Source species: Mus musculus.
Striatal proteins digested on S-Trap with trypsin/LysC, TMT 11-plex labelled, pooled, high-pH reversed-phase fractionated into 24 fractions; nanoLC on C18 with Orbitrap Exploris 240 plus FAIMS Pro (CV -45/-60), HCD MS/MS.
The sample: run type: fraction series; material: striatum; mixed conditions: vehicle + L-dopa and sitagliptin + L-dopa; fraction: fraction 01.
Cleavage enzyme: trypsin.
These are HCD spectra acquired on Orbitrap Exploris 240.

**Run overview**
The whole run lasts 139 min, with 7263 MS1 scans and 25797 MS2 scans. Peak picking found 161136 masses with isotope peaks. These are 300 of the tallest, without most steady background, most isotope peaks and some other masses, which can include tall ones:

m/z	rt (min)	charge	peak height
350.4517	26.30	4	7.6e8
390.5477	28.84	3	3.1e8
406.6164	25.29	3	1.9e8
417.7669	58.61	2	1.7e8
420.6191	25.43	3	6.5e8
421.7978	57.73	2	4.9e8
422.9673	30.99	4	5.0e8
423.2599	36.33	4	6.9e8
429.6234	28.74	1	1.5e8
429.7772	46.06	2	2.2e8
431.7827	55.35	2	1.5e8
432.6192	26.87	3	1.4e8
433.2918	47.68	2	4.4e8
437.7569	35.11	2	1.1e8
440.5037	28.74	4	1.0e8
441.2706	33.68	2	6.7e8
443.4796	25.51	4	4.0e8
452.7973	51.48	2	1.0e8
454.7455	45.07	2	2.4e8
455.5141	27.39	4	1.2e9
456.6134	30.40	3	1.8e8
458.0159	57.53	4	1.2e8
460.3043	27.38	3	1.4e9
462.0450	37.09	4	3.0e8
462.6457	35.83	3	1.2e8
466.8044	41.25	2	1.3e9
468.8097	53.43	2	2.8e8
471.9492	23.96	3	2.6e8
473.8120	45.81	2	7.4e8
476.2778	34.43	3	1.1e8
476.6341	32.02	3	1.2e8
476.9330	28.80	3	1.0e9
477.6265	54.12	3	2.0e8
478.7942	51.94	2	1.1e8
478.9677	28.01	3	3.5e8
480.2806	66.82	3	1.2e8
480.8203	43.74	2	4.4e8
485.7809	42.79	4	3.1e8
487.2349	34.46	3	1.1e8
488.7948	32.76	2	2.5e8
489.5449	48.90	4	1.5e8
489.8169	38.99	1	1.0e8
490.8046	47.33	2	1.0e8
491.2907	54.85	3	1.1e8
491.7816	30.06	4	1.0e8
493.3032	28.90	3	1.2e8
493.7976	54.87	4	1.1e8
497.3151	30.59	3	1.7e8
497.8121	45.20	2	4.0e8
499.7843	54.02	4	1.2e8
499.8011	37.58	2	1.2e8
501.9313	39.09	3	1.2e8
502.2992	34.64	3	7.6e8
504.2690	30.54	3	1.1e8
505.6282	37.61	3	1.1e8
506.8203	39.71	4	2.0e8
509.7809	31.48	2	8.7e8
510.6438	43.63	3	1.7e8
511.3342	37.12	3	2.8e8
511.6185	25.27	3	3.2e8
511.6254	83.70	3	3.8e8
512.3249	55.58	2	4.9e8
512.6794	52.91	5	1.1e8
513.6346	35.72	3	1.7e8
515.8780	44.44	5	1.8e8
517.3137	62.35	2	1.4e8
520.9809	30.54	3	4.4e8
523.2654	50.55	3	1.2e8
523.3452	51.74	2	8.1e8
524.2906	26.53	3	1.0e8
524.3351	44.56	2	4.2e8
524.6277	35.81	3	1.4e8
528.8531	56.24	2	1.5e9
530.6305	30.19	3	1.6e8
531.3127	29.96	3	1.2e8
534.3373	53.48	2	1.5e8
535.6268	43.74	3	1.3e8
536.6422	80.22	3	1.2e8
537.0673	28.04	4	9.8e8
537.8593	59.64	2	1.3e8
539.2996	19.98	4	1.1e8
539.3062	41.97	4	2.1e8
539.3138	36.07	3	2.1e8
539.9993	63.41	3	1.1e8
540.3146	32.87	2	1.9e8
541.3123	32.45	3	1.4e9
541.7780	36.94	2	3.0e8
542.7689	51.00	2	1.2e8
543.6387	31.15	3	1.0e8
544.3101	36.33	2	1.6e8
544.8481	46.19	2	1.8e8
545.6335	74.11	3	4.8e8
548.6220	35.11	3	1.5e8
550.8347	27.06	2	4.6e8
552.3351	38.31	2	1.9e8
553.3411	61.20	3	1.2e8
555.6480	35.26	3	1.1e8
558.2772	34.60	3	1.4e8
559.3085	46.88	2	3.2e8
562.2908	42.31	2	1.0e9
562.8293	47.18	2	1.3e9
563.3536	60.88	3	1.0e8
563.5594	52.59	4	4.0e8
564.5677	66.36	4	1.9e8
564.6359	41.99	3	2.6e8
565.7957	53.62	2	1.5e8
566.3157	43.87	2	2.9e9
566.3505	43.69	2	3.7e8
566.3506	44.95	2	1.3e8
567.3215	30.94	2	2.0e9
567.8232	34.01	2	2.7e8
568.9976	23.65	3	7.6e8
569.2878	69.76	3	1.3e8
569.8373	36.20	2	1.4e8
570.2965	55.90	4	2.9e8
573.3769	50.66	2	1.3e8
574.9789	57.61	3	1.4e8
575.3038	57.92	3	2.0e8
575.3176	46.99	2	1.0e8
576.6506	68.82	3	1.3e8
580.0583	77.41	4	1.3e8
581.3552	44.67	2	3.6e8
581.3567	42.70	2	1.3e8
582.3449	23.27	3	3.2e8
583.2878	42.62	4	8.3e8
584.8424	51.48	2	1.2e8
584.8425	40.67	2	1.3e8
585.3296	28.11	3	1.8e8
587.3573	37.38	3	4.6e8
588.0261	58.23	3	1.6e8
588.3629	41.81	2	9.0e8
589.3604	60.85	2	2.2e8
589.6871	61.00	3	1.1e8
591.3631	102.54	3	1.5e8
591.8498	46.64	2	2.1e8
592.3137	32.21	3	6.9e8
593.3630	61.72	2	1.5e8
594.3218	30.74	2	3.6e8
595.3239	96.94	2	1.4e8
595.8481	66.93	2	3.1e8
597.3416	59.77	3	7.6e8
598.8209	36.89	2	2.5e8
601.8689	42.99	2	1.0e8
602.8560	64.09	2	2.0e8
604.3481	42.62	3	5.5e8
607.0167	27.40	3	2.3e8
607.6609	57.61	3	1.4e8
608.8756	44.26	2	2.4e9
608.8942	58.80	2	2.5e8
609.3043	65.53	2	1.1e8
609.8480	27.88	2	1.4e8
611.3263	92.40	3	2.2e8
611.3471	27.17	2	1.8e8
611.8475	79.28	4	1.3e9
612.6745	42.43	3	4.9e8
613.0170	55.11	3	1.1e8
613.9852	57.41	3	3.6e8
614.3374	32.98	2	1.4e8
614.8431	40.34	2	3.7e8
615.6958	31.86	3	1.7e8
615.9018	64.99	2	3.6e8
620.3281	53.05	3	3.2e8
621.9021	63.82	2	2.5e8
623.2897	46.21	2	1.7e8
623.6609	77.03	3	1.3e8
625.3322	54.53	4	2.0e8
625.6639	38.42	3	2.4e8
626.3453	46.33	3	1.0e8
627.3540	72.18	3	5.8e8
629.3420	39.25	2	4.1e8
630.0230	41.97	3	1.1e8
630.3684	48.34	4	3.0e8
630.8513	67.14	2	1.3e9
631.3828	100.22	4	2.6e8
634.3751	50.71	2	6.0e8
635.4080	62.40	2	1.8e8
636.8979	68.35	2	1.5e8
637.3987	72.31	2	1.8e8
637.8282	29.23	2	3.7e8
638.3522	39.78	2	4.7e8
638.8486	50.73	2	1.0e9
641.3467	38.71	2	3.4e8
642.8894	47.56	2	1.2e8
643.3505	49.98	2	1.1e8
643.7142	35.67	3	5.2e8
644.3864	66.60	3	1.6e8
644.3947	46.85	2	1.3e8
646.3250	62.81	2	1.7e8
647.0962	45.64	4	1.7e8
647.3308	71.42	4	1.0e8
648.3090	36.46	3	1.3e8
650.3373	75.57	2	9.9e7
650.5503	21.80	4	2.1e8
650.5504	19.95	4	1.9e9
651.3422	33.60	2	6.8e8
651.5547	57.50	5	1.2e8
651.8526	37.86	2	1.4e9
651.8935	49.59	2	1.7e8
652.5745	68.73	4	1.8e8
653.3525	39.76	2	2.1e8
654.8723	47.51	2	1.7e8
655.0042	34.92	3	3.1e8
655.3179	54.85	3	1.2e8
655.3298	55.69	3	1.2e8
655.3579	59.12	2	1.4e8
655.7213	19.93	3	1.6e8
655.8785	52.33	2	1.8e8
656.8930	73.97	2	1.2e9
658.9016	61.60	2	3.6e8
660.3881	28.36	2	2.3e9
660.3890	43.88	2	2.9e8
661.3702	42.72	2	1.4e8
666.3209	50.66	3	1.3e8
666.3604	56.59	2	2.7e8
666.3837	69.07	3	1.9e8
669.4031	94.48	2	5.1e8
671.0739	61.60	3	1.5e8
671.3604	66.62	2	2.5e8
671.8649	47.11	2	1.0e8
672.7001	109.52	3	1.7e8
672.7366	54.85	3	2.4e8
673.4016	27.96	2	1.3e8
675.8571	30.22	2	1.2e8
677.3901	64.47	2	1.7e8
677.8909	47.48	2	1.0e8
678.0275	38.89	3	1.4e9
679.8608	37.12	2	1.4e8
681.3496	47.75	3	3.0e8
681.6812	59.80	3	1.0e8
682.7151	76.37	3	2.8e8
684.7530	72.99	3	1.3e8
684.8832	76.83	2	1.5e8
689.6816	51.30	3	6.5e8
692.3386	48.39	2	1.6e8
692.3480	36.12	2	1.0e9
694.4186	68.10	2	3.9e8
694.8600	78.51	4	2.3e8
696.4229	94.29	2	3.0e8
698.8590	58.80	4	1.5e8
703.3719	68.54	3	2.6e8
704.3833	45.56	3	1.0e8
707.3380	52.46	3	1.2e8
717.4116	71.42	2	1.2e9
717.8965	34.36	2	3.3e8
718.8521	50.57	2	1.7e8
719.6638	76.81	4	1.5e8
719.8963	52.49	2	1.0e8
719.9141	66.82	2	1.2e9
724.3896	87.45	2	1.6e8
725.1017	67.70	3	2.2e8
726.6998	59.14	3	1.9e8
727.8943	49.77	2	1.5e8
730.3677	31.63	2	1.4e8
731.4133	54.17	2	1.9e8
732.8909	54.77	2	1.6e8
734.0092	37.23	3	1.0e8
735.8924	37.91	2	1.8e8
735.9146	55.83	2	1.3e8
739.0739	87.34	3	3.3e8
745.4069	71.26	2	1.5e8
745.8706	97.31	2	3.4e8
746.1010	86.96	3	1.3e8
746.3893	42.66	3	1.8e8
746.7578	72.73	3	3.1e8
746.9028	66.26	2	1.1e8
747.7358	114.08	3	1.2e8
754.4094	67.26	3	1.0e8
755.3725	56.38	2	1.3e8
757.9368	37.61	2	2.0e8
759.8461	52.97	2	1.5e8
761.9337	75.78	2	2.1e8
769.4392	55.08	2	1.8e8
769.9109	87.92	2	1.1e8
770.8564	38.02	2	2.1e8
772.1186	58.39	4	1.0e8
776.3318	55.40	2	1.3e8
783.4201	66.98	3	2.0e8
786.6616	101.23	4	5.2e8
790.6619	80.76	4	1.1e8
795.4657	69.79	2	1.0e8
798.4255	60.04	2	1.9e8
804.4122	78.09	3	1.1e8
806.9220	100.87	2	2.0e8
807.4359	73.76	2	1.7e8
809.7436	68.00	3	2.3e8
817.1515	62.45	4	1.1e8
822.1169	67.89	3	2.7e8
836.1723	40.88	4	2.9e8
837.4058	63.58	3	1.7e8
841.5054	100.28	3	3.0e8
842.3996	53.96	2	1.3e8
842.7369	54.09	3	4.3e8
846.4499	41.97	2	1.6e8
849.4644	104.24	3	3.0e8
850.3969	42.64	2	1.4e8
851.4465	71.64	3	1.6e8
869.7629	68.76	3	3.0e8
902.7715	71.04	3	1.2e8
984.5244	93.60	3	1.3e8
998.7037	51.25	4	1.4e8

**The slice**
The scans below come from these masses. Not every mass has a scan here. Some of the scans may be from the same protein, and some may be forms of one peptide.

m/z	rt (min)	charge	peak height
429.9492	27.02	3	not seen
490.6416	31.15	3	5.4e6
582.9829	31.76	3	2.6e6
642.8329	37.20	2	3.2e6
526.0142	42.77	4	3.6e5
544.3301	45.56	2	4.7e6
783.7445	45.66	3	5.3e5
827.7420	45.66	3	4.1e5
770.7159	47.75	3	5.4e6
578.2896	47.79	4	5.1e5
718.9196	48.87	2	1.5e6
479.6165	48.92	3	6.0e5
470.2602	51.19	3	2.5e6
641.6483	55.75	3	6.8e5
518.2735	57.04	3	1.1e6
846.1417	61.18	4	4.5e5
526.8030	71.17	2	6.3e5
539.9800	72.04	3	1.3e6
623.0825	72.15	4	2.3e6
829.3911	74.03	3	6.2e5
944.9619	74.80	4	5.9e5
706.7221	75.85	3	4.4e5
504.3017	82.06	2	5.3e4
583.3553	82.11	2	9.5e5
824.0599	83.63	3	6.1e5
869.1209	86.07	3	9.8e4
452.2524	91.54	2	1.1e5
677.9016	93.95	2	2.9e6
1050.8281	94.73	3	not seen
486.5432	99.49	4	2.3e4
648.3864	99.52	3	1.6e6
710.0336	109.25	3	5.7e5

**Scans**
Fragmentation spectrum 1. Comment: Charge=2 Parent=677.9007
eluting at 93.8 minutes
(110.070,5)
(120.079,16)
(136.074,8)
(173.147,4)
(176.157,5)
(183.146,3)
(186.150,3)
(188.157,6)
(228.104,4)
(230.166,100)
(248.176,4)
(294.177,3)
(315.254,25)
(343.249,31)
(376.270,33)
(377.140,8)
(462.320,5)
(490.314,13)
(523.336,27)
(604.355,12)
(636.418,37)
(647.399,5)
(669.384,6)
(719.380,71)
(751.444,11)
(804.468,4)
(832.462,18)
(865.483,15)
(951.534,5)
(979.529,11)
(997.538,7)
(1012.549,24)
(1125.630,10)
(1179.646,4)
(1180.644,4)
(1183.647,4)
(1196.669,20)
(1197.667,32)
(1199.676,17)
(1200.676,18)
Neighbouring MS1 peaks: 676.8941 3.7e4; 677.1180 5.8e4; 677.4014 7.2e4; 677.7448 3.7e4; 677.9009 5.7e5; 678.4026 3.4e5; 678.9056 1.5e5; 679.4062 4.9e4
Marked peaks:
ion	m/z
immonium F	120.079
cleaved tag	230.166
a1	315.254
b1	343.249
y1	376.270
int FND	377.140
a2	462.320
b2	490.314
y2	523.336
b3	604.355
y3	636.418
parent-17^2	669.384
b4	719.380
y4	751.444
a5	804.468
b5	832.462
y5	865.483
a6	951.534
b6	979.529
y6	1012.549
Best candidate: [TMT6plex]-LFNDLFK[TMT6plex], probability 0.99
Source protein: Sorting nexin-14 (Snx14, Q8BHY8)

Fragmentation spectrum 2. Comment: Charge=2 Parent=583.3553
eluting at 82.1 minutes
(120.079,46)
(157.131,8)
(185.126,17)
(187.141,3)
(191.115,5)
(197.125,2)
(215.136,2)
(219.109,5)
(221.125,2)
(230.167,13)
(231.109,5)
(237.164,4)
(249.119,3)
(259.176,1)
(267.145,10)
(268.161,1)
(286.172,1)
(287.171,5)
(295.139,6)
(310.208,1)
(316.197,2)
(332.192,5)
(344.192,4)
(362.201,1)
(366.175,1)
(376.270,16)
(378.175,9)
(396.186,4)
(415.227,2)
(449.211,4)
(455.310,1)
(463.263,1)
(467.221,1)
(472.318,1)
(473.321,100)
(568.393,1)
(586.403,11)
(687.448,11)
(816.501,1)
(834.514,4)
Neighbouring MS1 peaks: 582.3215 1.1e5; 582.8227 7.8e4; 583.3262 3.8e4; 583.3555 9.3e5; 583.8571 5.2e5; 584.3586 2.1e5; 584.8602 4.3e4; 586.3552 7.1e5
Marked peaks:
ion	m/z
immonium F	120.079
a2	157.131
b2	185.126
int TL-28	187.141
int AF-28	191.115
int TL-18	197.125
int TL	215.136
int AF	219.109
int FT-28	221.125
cleaved tag	230.167
int FT-18	231.109
int FT	249.119
int FF-28	267.145
int FF	295.139
b3	332.192
int FTL-18	344.192
int FTL	362.201
int AFF	366.175
y1	376.270
int FFT-18	378.175
int FFT	396.186
y2-18	455.310
int AFFT	467.221
y2	473.321
y3-18	568.393
y3	586.403
y4	687.448
y5-18	816.501
y5	834.514
Best candidate: IAFFTLPK[TMT6plex], probability 0.99
Source protein: Regulator of nonsense transcripts 1 (Upf1, Q9EPU0)

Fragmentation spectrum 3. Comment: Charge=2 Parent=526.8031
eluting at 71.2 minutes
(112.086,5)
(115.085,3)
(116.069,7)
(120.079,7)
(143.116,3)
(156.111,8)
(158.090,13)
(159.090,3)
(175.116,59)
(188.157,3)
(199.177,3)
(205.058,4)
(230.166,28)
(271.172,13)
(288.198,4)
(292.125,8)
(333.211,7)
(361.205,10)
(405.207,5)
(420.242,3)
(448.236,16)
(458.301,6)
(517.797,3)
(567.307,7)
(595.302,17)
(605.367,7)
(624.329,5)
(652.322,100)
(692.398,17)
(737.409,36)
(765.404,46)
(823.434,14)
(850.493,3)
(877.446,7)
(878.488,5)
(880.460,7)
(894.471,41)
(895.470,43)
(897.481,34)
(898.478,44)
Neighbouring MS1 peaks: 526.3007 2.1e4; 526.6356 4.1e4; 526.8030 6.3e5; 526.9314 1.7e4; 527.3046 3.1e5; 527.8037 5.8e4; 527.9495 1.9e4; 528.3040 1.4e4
Marked peaks:
ion	m/z
immonium R-17	112.086
immonium F	120.079
y1-17	158.090
y1	175.116
cleaved tag	230.166
y2-17	271.172
y2	288.198
int SFG	292.125
a1	333.211
b1	361.205
int SFGL	405.207
a2	420.242
b2	448.236
y4	458.301
parent-18^2	517.797
a3	567.307
b3	595.302
y5	605.367
a4	624.329
b4	652.322
y6	692.398
a5	737.409
b5	765.404
a6	850.493
b6	878.488
Best candidate: [TMT6plex]-MSFGLLR, probability 0.99
Source protein: Essential MCU regulator, mitochondrial (Smdt1, Q9DB10)

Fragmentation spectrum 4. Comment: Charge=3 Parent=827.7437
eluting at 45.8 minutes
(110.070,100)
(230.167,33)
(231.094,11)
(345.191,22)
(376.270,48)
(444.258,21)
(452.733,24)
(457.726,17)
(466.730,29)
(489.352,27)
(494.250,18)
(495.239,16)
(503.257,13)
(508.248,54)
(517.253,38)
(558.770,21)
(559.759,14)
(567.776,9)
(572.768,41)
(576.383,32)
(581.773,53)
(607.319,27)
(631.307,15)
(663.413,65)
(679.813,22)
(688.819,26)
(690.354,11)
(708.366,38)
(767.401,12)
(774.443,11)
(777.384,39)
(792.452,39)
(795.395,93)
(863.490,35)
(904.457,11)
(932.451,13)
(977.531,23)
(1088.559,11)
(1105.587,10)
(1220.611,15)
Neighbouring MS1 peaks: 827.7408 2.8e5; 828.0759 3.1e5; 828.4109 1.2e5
Marked peaks:
ion	m/z
immonium H	110.070
cleaved tag	230.167
int TE	231.094
b1	345.191
y1	376.270
b2	444.258
b6-18^2	457.726
b6^2	466.730
y2	489.352
b7-18^2	508.248
b7^2	517.253
b8-18^2	572.768
y3	576.383
b8^2	581.773
b3	607.319
b9^2	631.307
y4	663.413
b10-18^2	679.813
b10^2	688.819
b4-18	690.354
b4	708.366
a5	767.401
y5-18	774.443
b5-18	777.384
y5	792.452
b5	795.395
y6	863.490
a6	904.457
b6	932.451
y7	977.531
y8-17	1088.559
y8	1105.587
y9	1220.611
Best candidate: [TMT6plex]-DVYTSHTEVDQNAESSLK[TMT6plex], probability 0.99
Source protein: Trimethylguanosine synthase (Tgs1, Q923W1)

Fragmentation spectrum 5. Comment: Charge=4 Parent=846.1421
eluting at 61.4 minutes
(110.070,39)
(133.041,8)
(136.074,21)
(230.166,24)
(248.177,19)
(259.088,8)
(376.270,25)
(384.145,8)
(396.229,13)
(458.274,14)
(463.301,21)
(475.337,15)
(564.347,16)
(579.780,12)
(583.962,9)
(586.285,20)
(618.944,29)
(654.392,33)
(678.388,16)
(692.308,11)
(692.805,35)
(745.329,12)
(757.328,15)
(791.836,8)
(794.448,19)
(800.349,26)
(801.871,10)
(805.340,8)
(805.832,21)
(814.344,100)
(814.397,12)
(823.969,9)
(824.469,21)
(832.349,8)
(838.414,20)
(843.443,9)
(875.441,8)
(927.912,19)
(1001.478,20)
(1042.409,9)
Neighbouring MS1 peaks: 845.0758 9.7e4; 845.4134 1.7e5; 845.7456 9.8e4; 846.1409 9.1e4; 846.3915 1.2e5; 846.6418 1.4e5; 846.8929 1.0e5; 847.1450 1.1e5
Marked peaks:
ion	m/z
immonium H	110.070
immonium C(cam)	133.041
immonium Y	136.074
cleaved tag	230.166
y1	376.270
b5^2	396.229
b2	458.274
y2	463.301
y3	564.347
b14^3	618.944
b4	654.392
y4	678.388
b11^2	745.329
b12^2	801.871
y5	838.414
b14^2	927.912
y6	1001.478
Best candidate: [TMT6plex]-DLPVHAC[Carbamidomethyl]SYC[Carbamidomethyl]GIHDPAC[Carbamidomethyl]VVYC[Carbamidomethyl]NTSK[TMT6plex], probability 0.99
Source protein: Regulator of nonsense transcripts 1 (Upf1, Q9EPU0)

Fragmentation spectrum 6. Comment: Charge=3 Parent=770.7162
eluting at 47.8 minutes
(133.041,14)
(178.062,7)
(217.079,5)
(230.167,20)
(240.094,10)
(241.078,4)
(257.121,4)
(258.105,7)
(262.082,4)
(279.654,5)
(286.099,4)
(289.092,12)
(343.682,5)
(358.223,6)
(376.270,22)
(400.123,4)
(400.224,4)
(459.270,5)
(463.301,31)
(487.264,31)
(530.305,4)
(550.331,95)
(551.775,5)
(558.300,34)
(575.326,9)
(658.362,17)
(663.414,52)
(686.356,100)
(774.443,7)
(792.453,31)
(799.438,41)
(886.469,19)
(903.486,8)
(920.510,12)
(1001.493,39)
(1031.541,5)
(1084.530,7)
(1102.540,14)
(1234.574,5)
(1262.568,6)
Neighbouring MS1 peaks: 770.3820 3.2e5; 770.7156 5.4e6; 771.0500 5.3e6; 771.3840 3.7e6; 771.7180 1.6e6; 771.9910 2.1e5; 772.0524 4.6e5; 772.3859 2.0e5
Marked peaks:
ion	m/z
immonium C(cam)	133.041
int DT	217.079
cleaved tag	230.167
int QE-18	240.094
int QQ	257.121
int QE	258.105
int TC[Carbamidomethyl]	262.082
int C[Carbamidomethyl]Q	289.092
b2	358.223
y1	376.270
a3	459.270
y2	463.301
b3	487.264
a4	530.305
y3	550.331
b4	558.300
a5	658.362
y4	663.414
b5	686.356
y5-18	774.443
y5	792.453
b6	799.438
b7	886.469
y6-17	903.486
y6	920.510
b8	1001.493
y7-17	1031.541
b9-18	1084.530
b9	1102.540
a10	1234.574
b10	1262.568
Best candidate: [TMT6plex]-GAEAQLSDTC[Carbamidomethyl]QQEISSK[TMT6plex], probability 0.99
Source protein: Rho GTPase-activating protein 33 (Arhgap33, Q80YF9)

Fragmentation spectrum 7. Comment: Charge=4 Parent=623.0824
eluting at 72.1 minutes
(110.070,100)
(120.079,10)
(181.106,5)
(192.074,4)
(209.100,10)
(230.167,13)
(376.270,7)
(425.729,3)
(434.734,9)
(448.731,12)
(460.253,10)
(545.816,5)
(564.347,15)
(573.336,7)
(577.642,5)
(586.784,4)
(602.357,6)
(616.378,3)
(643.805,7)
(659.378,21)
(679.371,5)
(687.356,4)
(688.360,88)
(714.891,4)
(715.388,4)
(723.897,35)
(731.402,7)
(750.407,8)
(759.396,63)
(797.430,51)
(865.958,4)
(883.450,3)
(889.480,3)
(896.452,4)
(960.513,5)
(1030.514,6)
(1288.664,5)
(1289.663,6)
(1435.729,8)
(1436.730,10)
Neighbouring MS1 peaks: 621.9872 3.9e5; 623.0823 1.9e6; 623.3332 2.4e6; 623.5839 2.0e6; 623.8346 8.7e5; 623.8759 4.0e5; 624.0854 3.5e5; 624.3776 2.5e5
Marked peaks:
ion	m/z
immonium H	110.070
immonium F	120.079
int AH-28	181.106
int AH	209.100
cleaved tag	230.167
y1	376.270
b6^2	448.731
b2	460.253
y8^2	545.816
y3	564.347
b3	573.336
y13^3	577.642
b8^2	586.784
y9^2	602.357
b9^2	643.805
y10^2	659.378
y4	679.371
b4	688.360
y11-18^2	714.891
y11-17^2	715.388
y11^2	723.897
a5	731.402
y5	750.407
b5	759.396
y12^2	797.430
y13^2	865.958
y6-17	889.480
b6	896.452
y7-17	960.513
Best candidate: [TMT6plex]-TELDAHFENLLARADSTK[TMT6plex], probability 0.99
Source protein: Endophilin-B2 (Sh3glb2, Q8R3V5)

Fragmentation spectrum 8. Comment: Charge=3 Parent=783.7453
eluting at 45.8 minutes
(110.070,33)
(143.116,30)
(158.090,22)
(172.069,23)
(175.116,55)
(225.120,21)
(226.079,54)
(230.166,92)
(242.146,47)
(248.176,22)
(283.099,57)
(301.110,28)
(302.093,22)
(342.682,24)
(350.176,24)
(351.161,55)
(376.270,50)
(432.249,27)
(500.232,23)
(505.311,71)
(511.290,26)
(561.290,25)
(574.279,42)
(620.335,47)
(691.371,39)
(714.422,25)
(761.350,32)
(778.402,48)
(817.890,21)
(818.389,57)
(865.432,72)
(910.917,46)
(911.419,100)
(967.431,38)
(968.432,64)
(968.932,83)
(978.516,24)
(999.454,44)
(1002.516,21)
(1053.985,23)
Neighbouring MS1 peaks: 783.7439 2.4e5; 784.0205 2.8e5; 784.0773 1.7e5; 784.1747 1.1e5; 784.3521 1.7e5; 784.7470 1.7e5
Marked peaks:
ion	m/z
b2-17	225.120
cleaved tag	230.166
b2	242.146
y1	376.270
y2	505.311
y9-17^2	574.279
y3	620.335
y4	691.371
int QLK[TMT6plex]D	714.422
y5	778.402
y6	865.432
y7	978.516
Best candidate: LQQLK[TMT6plex]DETGELSSADEK[TMT6plex], probability 0.99
Source protein: Regulator of nonsense transcripts 1 (Upf1, Q9EPU0)

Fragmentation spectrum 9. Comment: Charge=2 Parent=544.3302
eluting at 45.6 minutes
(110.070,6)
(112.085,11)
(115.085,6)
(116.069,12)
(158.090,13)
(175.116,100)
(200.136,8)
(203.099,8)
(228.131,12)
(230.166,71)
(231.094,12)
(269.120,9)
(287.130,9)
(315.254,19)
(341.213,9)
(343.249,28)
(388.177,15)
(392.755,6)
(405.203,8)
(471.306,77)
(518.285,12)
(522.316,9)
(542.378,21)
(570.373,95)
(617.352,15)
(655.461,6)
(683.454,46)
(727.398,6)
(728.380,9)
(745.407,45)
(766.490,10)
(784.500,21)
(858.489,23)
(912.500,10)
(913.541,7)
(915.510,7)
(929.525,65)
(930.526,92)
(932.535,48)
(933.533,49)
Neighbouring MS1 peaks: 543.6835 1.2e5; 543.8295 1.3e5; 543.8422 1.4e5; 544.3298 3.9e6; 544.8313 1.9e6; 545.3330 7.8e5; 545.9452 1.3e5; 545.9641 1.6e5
Marked peaks:
ion	m/z
immonium R-17	112.085
y1-17	158.090
y1	175.116
int QV-28	200.136
int TE-28	203.099
int QV	228.131
cleaved tag	230.166
int TE	231.094
y2-17	287.130
a1	315.254
int QVI	341.213
b1	343.249
y3-17	388.177
y3	405.203
b2	471.306
y4	518.285
a3	542.378
b3	570.373
y5	617.352
a4	655.461
b4	683.454
y6-18	727.398
y6-17	728.380
y6	745.407
b5-18	766.490
b5	784.500
b6	913.541
Best candidate: [TMT6plex]-IQVITER, probability 0.99
Source protein: Spectrin alpha chain, erythrocytic 1 (Spta1, P08032)

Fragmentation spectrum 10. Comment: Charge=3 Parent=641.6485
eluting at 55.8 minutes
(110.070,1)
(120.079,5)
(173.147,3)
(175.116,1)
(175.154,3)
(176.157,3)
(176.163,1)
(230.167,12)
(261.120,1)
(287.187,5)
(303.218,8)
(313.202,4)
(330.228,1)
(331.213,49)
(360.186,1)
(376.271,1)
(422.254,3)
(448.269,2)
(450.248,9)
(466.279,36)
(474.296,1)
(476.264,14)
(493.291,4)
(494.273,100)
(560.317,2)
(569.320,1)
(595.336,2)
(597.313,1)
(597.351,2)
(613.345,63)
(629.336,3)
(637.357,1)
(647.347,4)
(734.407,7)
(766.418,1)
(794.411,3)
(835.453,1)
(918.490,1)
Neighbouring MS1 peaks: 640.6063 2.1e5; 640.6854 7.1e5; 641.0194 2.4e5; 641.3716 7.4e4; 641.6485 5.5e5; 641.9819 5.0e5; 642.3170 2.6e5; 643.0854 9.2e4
Marked peaks:
ion	m/z
immonium F	120.079
y1	175.116
cleaved tag	230.167
a1	303.218
b1	331.213
int PYV	360.186
y4	474.296
b4	560.317
b5-18	629.336
y5	637.357
b5	647.347
y6	734.407
a6	766.418
b6	794.411
y7	835.453
y8-64	918.490
Best candidate: [TMT6plex]-TAGTSFM[Oxidation]M[Oxidation]TPYVVTR, probability 0.99
Source protein: Mitogen-activated protein kinase 10 (Mapk10, Q61831) (or a close relative)

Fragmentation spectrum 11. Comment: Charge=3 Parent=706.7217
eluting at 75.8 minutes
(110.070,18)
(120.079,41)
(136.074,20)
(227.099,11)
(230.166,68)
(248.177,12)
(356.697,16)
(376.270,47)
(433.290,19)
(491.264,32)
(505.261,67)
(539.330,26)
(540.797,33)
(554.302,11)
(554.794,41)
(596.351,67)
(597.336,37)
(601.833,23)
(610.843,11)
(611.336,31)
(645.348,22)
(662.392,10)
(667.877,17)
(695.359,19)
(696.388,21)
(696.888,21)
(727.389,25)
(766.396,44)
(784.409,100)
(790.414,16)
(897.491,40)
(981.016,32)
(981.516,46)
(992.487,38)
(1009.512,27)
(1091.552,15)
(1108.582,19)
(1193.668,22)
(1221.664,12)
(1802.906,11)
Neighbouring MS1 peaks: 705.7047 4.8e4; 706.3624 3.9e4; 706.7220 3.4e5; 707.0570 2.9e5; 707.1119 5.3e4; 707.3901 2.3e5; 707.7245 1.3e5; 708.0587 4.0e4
Marked peaks:
ion	m/z
immonium Y	136.074
int PE	227.099
cleaved tag	230.166
b3^2	356.697
y1	376.270
b6^2	505.261
y2	539.330
b7^2	554.794
y3	596.351
y9-18^2	610.843
b8^2	611.336
b9^2	667.877
b3-17	695.359
b10^2	696.388
b10^2 13C	696.888
y4	727.389
b4-17	766.396
y5	784.409
b12^2	790.414
y6	897.491
a6	981.516
b6-17	992.487
b6	1009.512
b7-17	1091.552
b7	1108.582
a8	1193.668
b8	1221.664
Best candidate: [TMT6plex]-YYRAPEVILGMGYK[TMT6plex], probability 0.99
Source protein: Mitogen-activated protein kinase 10 (Mapk10, Q61831) (or a close relative)

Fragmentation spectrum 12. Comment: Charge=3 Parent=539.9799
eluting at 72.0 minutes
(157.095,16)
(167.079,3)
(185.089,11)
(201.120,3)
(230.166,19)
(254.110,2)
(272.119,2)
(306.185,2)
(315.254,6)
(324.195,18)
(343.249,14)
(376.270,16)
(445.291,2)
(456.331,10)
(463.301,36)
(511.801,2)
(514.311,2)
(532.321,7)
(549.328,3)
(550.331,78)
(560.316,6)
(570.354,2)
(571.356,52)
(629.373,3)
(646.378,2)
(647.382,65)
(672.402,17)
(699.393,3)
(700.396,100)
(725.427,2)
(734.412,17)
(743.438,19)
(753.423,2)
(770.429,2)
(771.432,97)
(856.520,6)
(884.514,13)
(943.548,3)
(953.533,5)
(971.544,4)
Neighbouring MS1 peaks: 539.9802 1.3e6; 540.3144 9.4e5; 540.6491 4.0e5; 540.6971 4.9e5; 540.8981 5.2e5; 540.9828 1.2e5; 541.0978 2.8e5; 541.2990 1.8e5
Marked peaks:
ion	m/z
int SP-28	157.095
int SP-18	167.079
int SP	185.089
int LS	201.120
cleaved tag	230.166
int SPS-18	254.110
int SPS	272.119
a1	315.254
y4^2	324.195
b1	343.249
y1	376.270
y2-18	445.291
b2	456.331
y2	463.301
y3-18	532.321
y3	550.331
b3	571.356
y4-18	629.373
y4	647.382
a4	672.402
b4	700.396
y5	734.412
a5	743.438
b5-18	753.423
b5	771.432
a6	856.520
b6	884.514
a7	943.548
b7-18	953.533
b7	971.544
Best candidate: [TMT6plex]-LLDEALSPSSK[TMT6plex], probability 0.99
Source protein: Chromosome alignment-maintaining phosphoprotein 1 (Champ1, Q8K327)

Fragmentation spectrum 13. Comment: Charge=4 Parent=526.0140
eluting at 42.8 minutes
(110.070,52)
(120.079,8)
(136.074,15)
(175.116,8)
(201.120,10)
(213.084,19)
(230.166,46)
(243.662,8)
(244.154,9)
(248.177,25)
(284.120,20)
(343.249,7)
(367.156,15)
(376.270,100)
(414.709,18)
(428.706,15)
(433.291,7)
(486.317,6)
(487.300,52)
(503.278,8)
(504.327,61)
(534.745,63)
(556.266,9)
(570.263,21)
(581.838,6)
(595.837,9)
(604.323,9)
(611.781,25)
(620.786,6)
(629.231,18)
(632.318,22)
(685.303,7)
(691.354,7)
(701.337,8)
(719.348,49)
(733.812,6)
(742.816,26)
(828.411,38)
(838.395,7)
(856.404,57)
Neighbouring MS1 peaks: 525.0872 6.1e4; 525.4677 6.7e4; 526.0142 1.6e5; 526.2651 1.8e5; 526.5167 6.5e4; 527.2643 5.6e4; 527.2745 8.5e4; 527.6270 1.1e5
Marked peaks:
ion	m/z
immonium H	110.070
int PD	213.084
cleaved tag	230.166
y2-17^2	244.154
int PDA	284.120
b1	343.249
y1	376.270
b5^2	428.706
y2-18	486.317
y2-17	487.300
b2	503.278
y2	504.327
b7^2	534.745
b8^2	570.263
a3	604.323
b9-18^2	611.781
b9^2	620.786
int PDATED	629.231
b3	632.318
b10^2	685.303
a4	691.354
b4-18	701.337
b4	719.348
b11-18^2	733.812
b11^2	742.816
a5	828.411
b5-18	838.395
b5	856.404
Best candidate: [TMT6plex]-LC[Carbamidomethyl]ESHPDATEDLQK[TMT6plex], probability 0.99
Source protein: Spectrin alpha chain, erythrocytic 1 (Spta1, P08032)

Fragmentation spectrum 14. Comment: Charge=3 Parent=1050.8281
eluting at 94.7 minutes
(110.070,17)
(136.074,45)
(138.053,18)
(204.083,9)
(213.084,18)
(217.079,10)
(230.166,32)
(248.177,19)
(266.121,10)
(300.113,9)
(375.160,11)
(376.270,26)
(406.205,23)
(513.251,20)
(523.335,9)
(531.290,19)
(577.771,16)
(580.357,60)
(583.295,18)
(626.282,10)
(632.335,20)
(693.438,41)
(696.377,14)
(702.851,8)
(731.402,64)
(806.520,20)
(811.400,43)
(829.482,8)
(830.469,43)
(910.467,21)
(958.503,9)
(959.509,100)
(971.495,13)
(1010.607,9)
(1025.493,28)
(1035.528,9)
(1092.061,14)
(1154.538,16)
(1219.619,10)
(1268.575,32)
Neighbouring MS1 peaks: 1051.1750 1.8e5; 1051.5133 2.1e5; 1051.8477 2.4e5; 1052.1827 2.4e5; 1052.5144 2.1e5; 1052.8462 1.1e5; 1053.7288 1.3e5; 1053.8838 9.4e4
Marked peaks:
ion	m/z
immonium H	110.070
int PD	213.084
int SE	217.079
cleaved tag	230.166
int PDS	300.113
y1	376.270
b5^2	406.205
b7^2	513.251
y2	523.335
b8^2	577.771
y3	580.357
b3	583.295
b9-17^2	626.282
y4	693.438
b4	696.377
y5	806.520
b5	811.400
b6	910.467
y7	1010.607
b7	1025.493
b8	1154.538
b9	1268.575
Best candidate: [TMT6plex]-SHELDVDENPDSEVDDN[Deamidated]GFLLGFK[TMT6plex], probability 0.80
Source protein: Trimethylguanosine synthase (Tgs1, Q923W1), if the peptide is right

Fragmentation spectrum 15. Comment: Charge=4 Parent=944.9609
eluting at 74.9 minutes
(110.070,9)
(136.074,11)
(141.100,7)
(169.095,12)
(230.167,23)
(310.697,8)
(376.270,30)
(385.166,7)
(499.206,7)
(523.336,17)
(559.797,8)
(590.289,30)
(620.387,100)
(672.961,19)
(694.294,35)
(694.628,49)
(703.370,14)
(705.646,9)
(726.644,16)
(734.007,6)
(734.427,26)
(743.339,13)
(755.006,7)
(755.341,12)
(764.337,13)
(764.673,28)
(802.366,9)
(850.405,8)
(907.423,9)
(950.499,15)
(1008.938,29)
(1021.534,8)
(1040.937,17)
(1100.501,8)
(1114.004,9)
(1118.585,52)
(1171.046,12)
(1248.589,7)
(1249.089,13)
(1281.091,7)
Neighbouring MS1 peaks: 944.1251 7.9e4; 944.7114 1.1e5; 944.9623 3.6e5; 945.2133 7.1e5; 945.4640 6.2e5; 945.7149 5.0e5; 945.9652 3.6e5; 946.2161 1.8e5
Marked peaks:
ion	m/z
immonium H	110.070
immonium Y	136.074
int PA-28	141.100
int PA	169.095
cleaved tag	230.167
y3^2	310.697
y1	376.270
int PASE	385.166
int PASEN	499.206
y2	523.336
y8^2	559.797
b4	590.289
y3	620.387
b16^3	694.294
b16^3 13C	694.628
b5	703.370
b17^3	726.644
y4	734.427
b18^3	764.337
b18^3 13C	764.673
b6	850.405
b7	907.423
y6	950.499
y7	1021.534
b16^2	1040.937
y8	1118.585
Best candidate: [TMT6plex]-ASSDLM[Oxidation]GYC[Carbamidomethyl]EQHARNDPLLVGVPASENPFK[TMT6plex], probability 0.90
Source protein: Guanine nucleotide-binding protein G(I)/G(S)/G(O) subunit gamma-7 (Gng7, Q61016)

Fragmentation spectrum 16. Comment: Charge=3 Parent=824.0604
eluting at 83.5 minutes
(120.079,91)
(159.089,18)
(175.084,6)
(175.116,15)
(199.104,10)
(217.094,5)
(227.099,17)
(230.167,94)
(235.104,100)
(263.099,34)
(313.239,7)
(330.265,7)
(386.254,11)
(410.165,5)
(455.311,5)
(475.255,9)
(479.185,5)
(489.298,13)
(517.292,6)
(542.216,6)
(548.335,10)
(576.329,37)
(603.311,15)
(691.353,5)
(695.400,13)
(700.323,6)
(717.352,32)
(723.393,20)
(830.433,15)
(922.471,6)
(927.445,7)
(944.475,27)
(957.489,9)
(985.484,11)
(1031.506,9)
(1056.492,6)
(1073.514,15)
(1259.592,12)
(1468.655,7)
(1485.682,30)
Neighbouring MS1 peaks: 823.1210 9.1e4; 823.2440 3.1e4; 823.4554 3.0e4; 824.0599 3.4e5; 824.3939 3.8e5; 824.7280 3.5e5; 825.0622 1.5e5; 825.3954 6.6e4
Marked peaks:
ion	m/z
immonium F	120.079
immonium W	159.089
y1	175.116
int PE-28	199.104
int PE	227.099
cleaved tag	230.167
a2	235.104
b2	263.099
b3	410.165
int K[TMT6plex]P	455.311
y4	475.255
b4-18	479.185
int MK[TMT6plex]	489.298
int PEWE	542.216
int SMK[TMT6plex]	576.329
y5	603.311
y6-17	700.323
y6	717.352
int FSMK[TMT6plex]	723.393
y7	830.433
y8-17	927.445
y8	944.475
a6	957.489
b6	985.484
y9-17	1056.492
y9	1073.514
y10	1259.592
y12-17	1468.655
y12	1485.682
Best candidate: DFFSMK[TMT6plex]PEWENLNQSNVR, probability 0.99
Source protein: Solute carrier family 12 member 5 (Slc12a5, Q91V14)

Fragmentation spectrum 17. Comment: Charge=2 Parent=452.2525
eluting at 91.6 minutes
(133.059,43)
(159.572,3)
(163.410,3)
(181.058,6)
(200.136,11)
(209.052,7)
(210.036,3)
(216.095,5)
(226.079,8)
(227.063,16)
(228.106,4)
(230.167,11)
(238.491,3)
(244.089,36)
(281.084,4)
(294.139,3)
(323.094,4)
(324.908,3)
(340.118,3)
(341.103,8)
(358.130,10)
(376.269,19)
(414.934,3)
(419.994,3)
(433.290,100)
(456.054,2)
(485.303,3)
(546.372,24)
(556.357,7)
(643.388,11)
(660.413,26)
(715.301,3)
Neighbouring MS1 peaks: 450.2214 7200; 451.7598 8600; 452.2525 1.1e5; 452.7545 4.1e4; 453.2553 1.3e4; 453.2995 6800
Marked peaks:
ion	m/z
b4-17	341.103
b4	358.130
y1	376.269
y2	433.290
y3	546.372
Best candidate: [Acetyl]-GSNGLGK[TMT6plex], probability 0.90
Source protein: MKIAA0846 protein (Rasgrp3, Q69ZX7)

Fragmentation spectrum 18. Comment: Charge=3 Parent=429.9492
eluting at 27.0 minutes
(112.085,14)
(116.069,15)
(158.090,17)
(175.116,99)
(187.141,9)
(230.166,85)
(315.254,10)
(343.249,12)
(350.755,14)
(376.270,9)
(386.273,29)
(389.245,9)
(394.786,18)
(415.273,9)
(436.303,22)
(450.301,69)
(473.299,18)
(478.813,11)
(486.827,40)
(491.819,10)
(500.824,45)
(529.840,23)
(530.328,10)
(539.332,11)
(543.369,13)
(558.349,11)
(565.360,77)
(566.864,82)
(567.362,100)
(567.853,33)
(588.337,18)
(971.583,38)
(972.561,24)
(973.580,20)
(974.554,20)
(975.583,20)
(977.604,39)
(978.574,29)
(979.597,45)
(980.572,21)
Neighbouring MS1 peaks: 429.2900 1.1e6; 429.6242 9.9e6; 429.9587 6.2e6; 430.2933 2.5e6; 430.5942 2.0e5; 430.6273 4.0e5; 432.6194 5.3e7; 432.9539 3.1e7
Marked peaks:
ion	m/z
immonium R-17	112.085
y1-17	158.090
y1	175.116
cleaved tag	230.166
a1	315.254
b1	343.249
b2^2	350.755
b3^2	386.273
y3	389.245
b4^2	450.301
y6^2	473.299
b5-18^2	491.819
b5^2	500.824
y5	588.337
Best candidate: [TMT6plex]-LK[TMT6plex]AQTIR, probability 0.99
Source protein: C2 domain-containing protein 5 (C2cd5, A0A0N4SW93)

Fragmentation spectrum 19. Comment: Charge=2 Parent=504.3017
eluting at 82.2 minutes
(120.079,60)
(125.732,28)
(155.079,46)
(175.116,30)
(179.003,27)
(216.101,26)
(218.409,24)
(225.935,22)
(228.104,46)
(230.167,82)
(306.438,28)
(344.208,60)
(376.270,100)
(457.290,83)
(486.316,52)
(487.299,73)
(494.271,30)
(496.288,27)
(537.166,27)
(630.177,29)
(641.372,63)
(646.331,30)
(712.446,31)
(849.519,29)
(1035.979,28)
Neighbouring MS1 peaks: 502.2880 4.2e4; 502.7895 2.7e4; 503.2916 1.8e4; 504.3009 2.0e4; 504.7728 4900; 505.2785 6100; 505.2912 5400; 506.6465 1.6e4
Marked peaks: no ion series assigned
Best candidate: unknown

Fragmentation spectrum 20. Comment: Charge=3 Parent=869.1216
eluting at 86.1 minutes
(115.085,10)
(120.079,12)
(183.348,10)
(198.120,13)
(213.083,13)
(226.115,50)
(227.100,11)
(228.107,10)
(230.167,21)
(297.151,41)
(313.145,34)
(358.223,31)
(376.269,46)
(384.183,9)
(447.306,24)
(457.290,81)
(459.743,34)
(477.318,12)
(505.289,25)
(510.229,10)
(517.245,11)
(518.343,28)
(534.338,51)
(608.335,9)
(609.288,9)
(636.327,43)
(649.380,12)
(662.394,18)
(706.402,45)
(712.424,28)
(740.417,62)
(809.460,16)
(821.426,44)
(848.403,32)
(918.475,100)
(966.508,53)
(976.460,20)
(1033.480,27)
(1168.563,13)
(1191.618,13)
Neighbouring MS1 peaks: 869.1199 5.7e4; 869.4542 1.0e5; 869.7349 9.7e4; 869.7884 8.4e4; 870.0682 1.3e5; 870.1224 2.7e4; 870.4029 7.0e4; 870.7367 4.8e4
Marked peaks:
ion	m/z
int PQ-28	198.120
int PN[Deamidated]	213.083
int PQ	226.115
int PE	227.100
cleaved tag	230.167
int PQA	297.151
int PQS	313.145
b1	358.223
y1	376.269
int SPQA	384.183
y2	447.306
b2	457.290
y7^2	459.743
int PWPE	510.229
y3	518.343
int PQSPQA	609.288
y4	649.380
y5	706.402
a4	712.424
b4	740.417
y6	821.426
y7	918.475
b6	966.508
b8	1191.618
Best candidate: [TMT6plex]-QVPWPEPQSPQALPN[Deamidated]GMAAK[TMT6plex], probability 0.90
Source protein: Serine/threonine-protein kinase PAK 6 (Pak6, Q3ULB5)

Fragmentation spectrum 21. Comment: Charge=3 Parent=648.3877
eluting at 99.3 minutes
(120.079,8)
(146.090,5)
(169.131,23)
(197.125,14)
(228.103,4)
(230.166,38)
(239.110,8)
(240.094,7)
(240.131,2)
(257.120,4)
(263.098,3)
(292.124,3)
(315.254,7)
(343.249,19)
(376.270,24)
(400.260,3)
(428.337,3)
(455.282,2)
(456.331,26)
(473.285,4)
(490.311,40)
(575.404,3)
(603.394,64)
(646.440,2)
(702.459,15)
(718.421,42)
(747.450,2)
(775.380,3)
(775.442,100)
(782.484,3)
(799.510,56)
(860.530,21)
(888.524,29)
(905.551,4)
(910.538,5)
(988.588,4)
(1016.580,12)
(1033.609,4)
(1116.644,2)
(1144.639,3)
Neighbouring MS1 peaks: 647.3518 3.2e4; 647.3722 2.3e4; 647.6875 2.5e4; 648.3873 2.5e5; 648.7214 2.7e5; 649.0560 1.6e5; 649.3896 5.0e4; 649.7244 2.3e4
Marked peaks:
ion	m/z
immonium F	120.079
int PV-28	169.131
int PV	197.125
cleaved tag	230.166
int QQ	257.120
int FD	263.098
a1	315.254
b1	343.249
y1	376.270
y5^2	400.260
a2	428.337
b2	456.331
y2-17	473.285
y2	490.311
a3	575.404
y3	603.394
y4	702.459
b4	718.421
a5	747.450
b5	775.442
y5-17	782.484
y5	799.510
a6	860.530
b6	888.524
y6-17	910.538
a7	988.588
b7	1016.580
a8	1116.644
b8	1144.639
Best candidate: [TMT6plex]-LLFDGLQQPVLNK[TMT6plex], probability 0.99
Source protein: Sorting nexin-14 (Snx14, Q8BHY8)

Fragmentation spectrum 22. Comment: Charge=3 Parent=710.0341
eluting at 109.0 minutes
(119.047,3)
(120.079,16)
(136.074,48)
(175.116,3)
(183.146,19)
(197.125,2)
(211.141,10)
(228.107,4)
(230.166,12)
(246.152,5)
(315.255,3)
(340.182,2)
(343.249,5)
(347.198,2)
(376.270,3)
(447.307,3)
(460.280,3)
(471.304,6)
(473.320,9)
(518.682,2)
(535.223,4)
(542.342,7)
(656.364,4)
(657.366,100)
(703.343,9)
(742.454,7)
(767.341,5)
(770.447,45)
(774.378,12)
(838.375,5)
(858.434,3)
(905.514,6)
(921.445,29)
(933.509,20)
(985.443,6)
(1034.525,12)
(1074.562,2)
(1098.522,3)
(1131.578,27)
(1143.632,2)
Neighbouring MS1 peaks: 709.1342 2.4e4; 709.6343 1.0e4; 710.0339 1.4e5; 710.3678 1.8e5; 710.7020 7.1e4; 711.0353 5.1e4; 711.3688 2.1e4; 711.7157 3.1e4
Marked peaks:
ion	m/z
immonium F	120.079
immonium Y	136.074
y1	175.116
int PL-28	183.146
int PL	211.141
cleaved tag	230.166
y2	246.152
a1	315.255
b1	343.249
y3	347.198
y4	460.280
b3	471.304
b4	542.342
b5	657.366
y6-64	703.343
a6	742.454
y6	767.341
b6	770.447
y7-64	774.378
y7	838.375
a7	905.514
y8-64	921.445
b7	933.509
y8	985.443
y9-64	1034.525
y9	1098.522
y10-64	1131.578
b9	1143.632
Best candidate: [TMT6plex]-LGAADLYPLFAC[Carbamidomethyl]M[Oxidation]LTAR, probability 0.99
Source protein: AarF domain-containing protein kinase 1 (Adck1, Q9D0L4)

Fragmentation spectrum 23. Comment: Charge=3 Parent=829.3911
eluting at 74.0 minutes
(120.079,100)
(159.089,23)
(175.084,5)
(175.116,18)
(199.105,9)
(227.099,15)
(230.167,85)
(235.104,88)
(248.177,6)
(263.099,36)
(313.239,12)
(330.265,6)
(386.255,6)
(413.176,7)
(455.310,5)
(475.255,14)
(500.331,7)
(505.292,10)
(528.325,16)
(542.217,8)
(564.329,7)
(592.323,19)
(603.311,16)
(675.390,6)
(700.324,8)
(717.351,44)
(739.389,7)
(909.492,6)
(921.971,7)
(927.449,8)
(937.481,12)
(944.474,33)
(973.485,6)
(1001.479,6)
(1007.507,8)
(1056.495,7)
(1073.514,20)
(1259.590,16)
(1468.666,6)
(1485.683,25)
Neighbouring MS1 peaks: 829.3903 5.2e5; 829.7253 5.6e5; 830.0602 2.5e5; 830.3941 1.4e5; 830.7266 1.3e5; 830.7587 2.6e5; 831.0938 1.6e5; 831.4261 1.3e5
Relative to scan 16, the neutral mass is about 15.99 Da heavier. Shared peaks include that scan's y1, y4, y5, y6, y8, y9, y10 and y12. Moved by the same mass: that scan's b6 to 1001.479.
Marked peaks:
ion	m/z
immonium F	120.079
immonium W	159.089
y1	175.116
int PE-28	199.105
int PE	227.099
cleaved tag	230.167
a2	235.104
b2	263.099
int PEW	413.176
int K[TMT6plex]P	455.310
y4	475.255
int M[Oxidation]K[TMT6plex]	505.292
int PEWE	542.217
int SM[Oxidation]K[TMT6plex]	592.323
y5	603.311
y6-17	700.324
y6	717.351
int FSM[Oxidation]K[TMT6plex]	739.389
y13^2	921.971
y8-17	927.449
b6-64	937.481
y8	944.474
a6	973.485
b6	1001.479
y9-17	1056.495
y9	1073.514
y10	1259.590
y12-17	1468.666
y12	1485.683
Best candidate: DFFSM[Oxidation]K[TMT6plex]PEWENLNQSNVR, probability 0.99
Source protein: Solute carrier family 12 member 5 (Slc12a5, Q91V14)

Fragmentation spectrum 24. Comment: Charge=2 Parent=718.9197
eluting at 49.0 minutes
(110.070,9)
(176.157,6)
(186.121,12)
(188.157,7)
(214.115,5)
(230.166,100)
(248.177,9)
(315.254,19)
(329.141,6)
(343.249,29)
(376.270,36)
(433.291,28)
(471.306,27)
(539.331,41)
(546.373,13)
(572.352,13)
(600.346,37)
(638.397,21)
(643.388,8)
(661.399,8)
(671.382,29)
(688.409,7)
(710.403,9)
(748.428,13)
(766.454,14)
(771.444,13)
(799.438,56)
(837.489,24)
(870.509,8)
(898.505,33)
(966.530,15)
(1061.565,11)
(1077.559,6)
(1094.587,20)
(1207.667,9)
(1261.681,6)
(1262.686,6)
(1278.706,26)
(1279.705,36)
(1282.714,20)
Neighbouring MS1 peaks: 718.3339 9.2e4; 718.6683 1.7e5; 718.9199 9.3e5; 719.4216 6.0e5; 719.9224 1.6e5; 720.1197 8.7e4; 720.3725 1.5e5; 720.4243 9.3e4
Marked peaks:
ion	m/z
cleaved tag	230.166
a1	315.254
int QEA	329.141
b1	343.249
y1	376.270
b2	471.306
y2	539.331
a3	572.352
b3	600.346
y3	638.397
a4	643.388
b4	671.382
parent-17^2	710.403
y4	766.454
a5	771.444
b5	799.438
y5	837.489
a6	870.509
b6	898.505
y6	966.530
b7	1061.565
y7-17	1077.559
y7	1094.587
Best candidate: [TMT6plex]-LQEAQVYK[TMT6plex], probability 0.99
Source protein: Tetratricopeptide repeat protein 9C (Ttc9c, Q810A3)

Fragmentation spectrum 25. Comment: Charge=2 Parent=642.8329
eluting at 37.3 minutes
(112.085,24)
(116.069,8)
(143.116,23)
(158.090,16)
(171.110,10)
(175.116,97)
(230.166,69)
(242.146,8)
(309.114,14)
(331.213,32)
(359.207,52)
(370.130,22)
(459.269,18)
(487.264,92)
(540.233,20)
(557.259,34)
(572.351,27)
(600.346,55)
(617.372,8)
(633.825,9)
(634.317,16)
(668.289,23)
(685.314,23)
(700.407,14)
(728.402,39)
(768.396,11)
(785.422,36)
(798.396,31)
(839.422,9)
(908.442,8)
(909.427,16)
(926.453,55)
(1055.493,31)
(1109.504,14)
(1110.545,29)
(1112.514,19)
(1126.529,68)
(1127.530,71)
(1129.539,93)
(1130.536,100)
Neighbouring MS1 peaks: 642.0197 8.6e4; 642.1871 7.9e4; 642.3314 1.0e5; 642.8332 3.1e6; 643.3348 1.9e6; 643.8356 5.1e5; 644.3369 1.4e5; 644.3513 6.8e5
Marked peaks: no ion series assigned
Best candidate: unknown

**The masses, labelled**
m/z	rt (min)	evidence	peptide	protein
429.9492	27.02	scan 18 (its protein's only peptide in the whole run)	[TMT6plex]-LK[TMT6plex]AQTIR	C2cd5 (rests on one peptide)
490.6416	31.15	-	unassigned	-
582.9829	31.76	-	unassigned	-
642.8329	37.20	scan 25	unassigned	-
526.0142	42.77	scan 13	[TMT6plex]-LC[Carbamidomethyl]ESHPDATEDLQK[TMT6plex]	Spta1
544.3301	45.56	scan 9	[TMT6plex]-IQVITER	Spta1
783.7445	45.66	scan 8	LQQLK[TMT6plex]DETGELSSADEK[TMT6plex]	Upf1
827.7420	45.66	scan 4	[TMT6plex]-DVYTSHTEVDQNAESSLK[TMT6plex]	Tgs1
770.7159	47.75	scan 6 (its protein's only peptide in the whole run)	[TMT6plex]-GAEAQLSDTC[Carbamidomethyl]QQEISSK[TMT6plex]	Arhgap33 (rests on one peptide)
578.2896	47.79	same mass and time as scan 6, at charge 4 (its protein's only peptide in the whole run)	[TMT6plex]-GAEAQLSDTC[Carbamidomethyl]QQEISSK[TMT6plex]	Arhgap33 (rests on one peptide)
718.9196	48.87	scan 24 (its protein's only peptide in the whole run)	[TMT6plex]-LQEAQVYK[TMT6plex]	Ttc9c (rests on one peptide)
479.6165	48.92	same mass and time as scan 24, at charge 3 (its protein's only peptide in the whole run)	[TMT6plex]-LQEAQVYK[TMT6plex]	Ttc9c (rests on one peptide)
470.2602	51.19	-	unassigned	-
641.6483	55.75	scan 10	[TMT6plex]-TAGTSFM[Oxidation]M[Oxidation]TPYVVTR	Mapk10 (or a close relative)
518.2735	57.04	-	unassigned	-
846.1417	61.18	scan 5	[TMT6plex]-DLPVHAC[Carbamidomethyl]SYC[Carbamidomethyl]GIHDPAC[Carbamidomethyl]VVYC[Carbamidomethyl]NTSK[TMT6plex]	Upf1
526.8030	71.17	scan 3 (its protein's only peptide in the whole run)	[TMT6plex]-MSFGLLR	Smdt1 (rests on one peptide)
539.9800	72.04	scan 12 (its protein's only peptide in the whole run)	[TMT6plex]-LLDEALSPSSK[TMT6plex]	Champ1 (rests on one peptide)
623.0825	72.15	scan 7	[TMT6plex]-TELDAHFENLLARADSTK[TMT6plex]	Sh3glb2
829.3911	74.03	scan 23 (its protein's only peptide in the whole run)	DFFSM[Oxidation]K[TMT6plex]PEWENLNQSNVR	Slc12a5 (rests on one peptide)
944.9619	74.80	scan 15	[TMT6plex]-ASSDLM[Oxidation]GYC[Carbamidomethyl]EQHARNDPLLVGVPASENPFK[TMT6plex]	Gng7
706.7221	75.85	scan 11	[TMT6plex]-YYRAPEVILGMGYK[TMT6plex]	Mapk10 (or a close relative)
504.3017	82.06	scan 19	unassigned	-
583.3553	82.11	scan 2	IAFFTLPK[TMT6plex]	Upf1
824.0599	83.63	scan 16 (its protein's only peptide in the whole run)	DFFSMK[TMT6plex]PEWENLNQSNVR	Slc12a5 (rests on one peptide)
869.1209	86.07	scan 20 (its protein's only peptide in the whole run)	[TMT6plex]-QVPWPEPQSPQALPN[Deamidated]GMAAK[TMT6plex]	Pak6 (rests on one peptide)
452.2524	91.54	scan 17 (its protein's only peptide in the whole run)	[Acetyl]-GSNGLGK[TMT6plex]	Rasgrp3 (rests on one peptide)
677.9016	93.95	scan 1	[TMT6plex]-LFNDLFK[TMT6plex]	Snx14
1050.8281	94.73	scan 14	[TMT6plex]-SHELDVDENPDSEVDDN[Deamidated]GFLLGFK[TMT6plex] (uncertain)	Tgs1, if the peptide is right
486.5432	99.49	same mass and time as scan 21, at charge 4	[TMT6plex]-LLFDGLQQPVLNK[TMT6plex]	Snx14
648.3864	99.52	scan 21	[TMT6plex]-LLFDGLQQPVLNK[TMT6plex]	Snx14
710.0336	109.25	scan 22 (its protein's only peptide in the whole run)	[TMT6plex]-LGAADLYPLFAC[Carbamidomethyl]M[Oxidation]LTAR	Adck1 (rests on one peptide)

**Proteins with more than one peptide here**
- Scans 1 and 21: 2 peptides of Sorting nexin-14 (Snx14, Q8BHY8). These scans cover residues 775-781 and 920-932 of its 964 residues.
- Scans 2, 5 and 8: 3 peptides of Regulator of nonsense transcripts 1 (Upf1, Q9EPU0). These scans cover residues 112-136, 337-344 and 583-599 of its 1124 residues.
- Scans 9 and 13: 2 peptides of Spectrin alpha chain, erythrocytic 1 (Spta1, P08032). These scans cover residues 847-853 and 1247-1260 of its 2415 residues.
- Scans 10 and 11: 2 peptides of Mitogen-activated protein kinase 10 (Mapk10, Q61831). These scans cover residues 213-241 of its 464 residues. Each could also come from a close relative.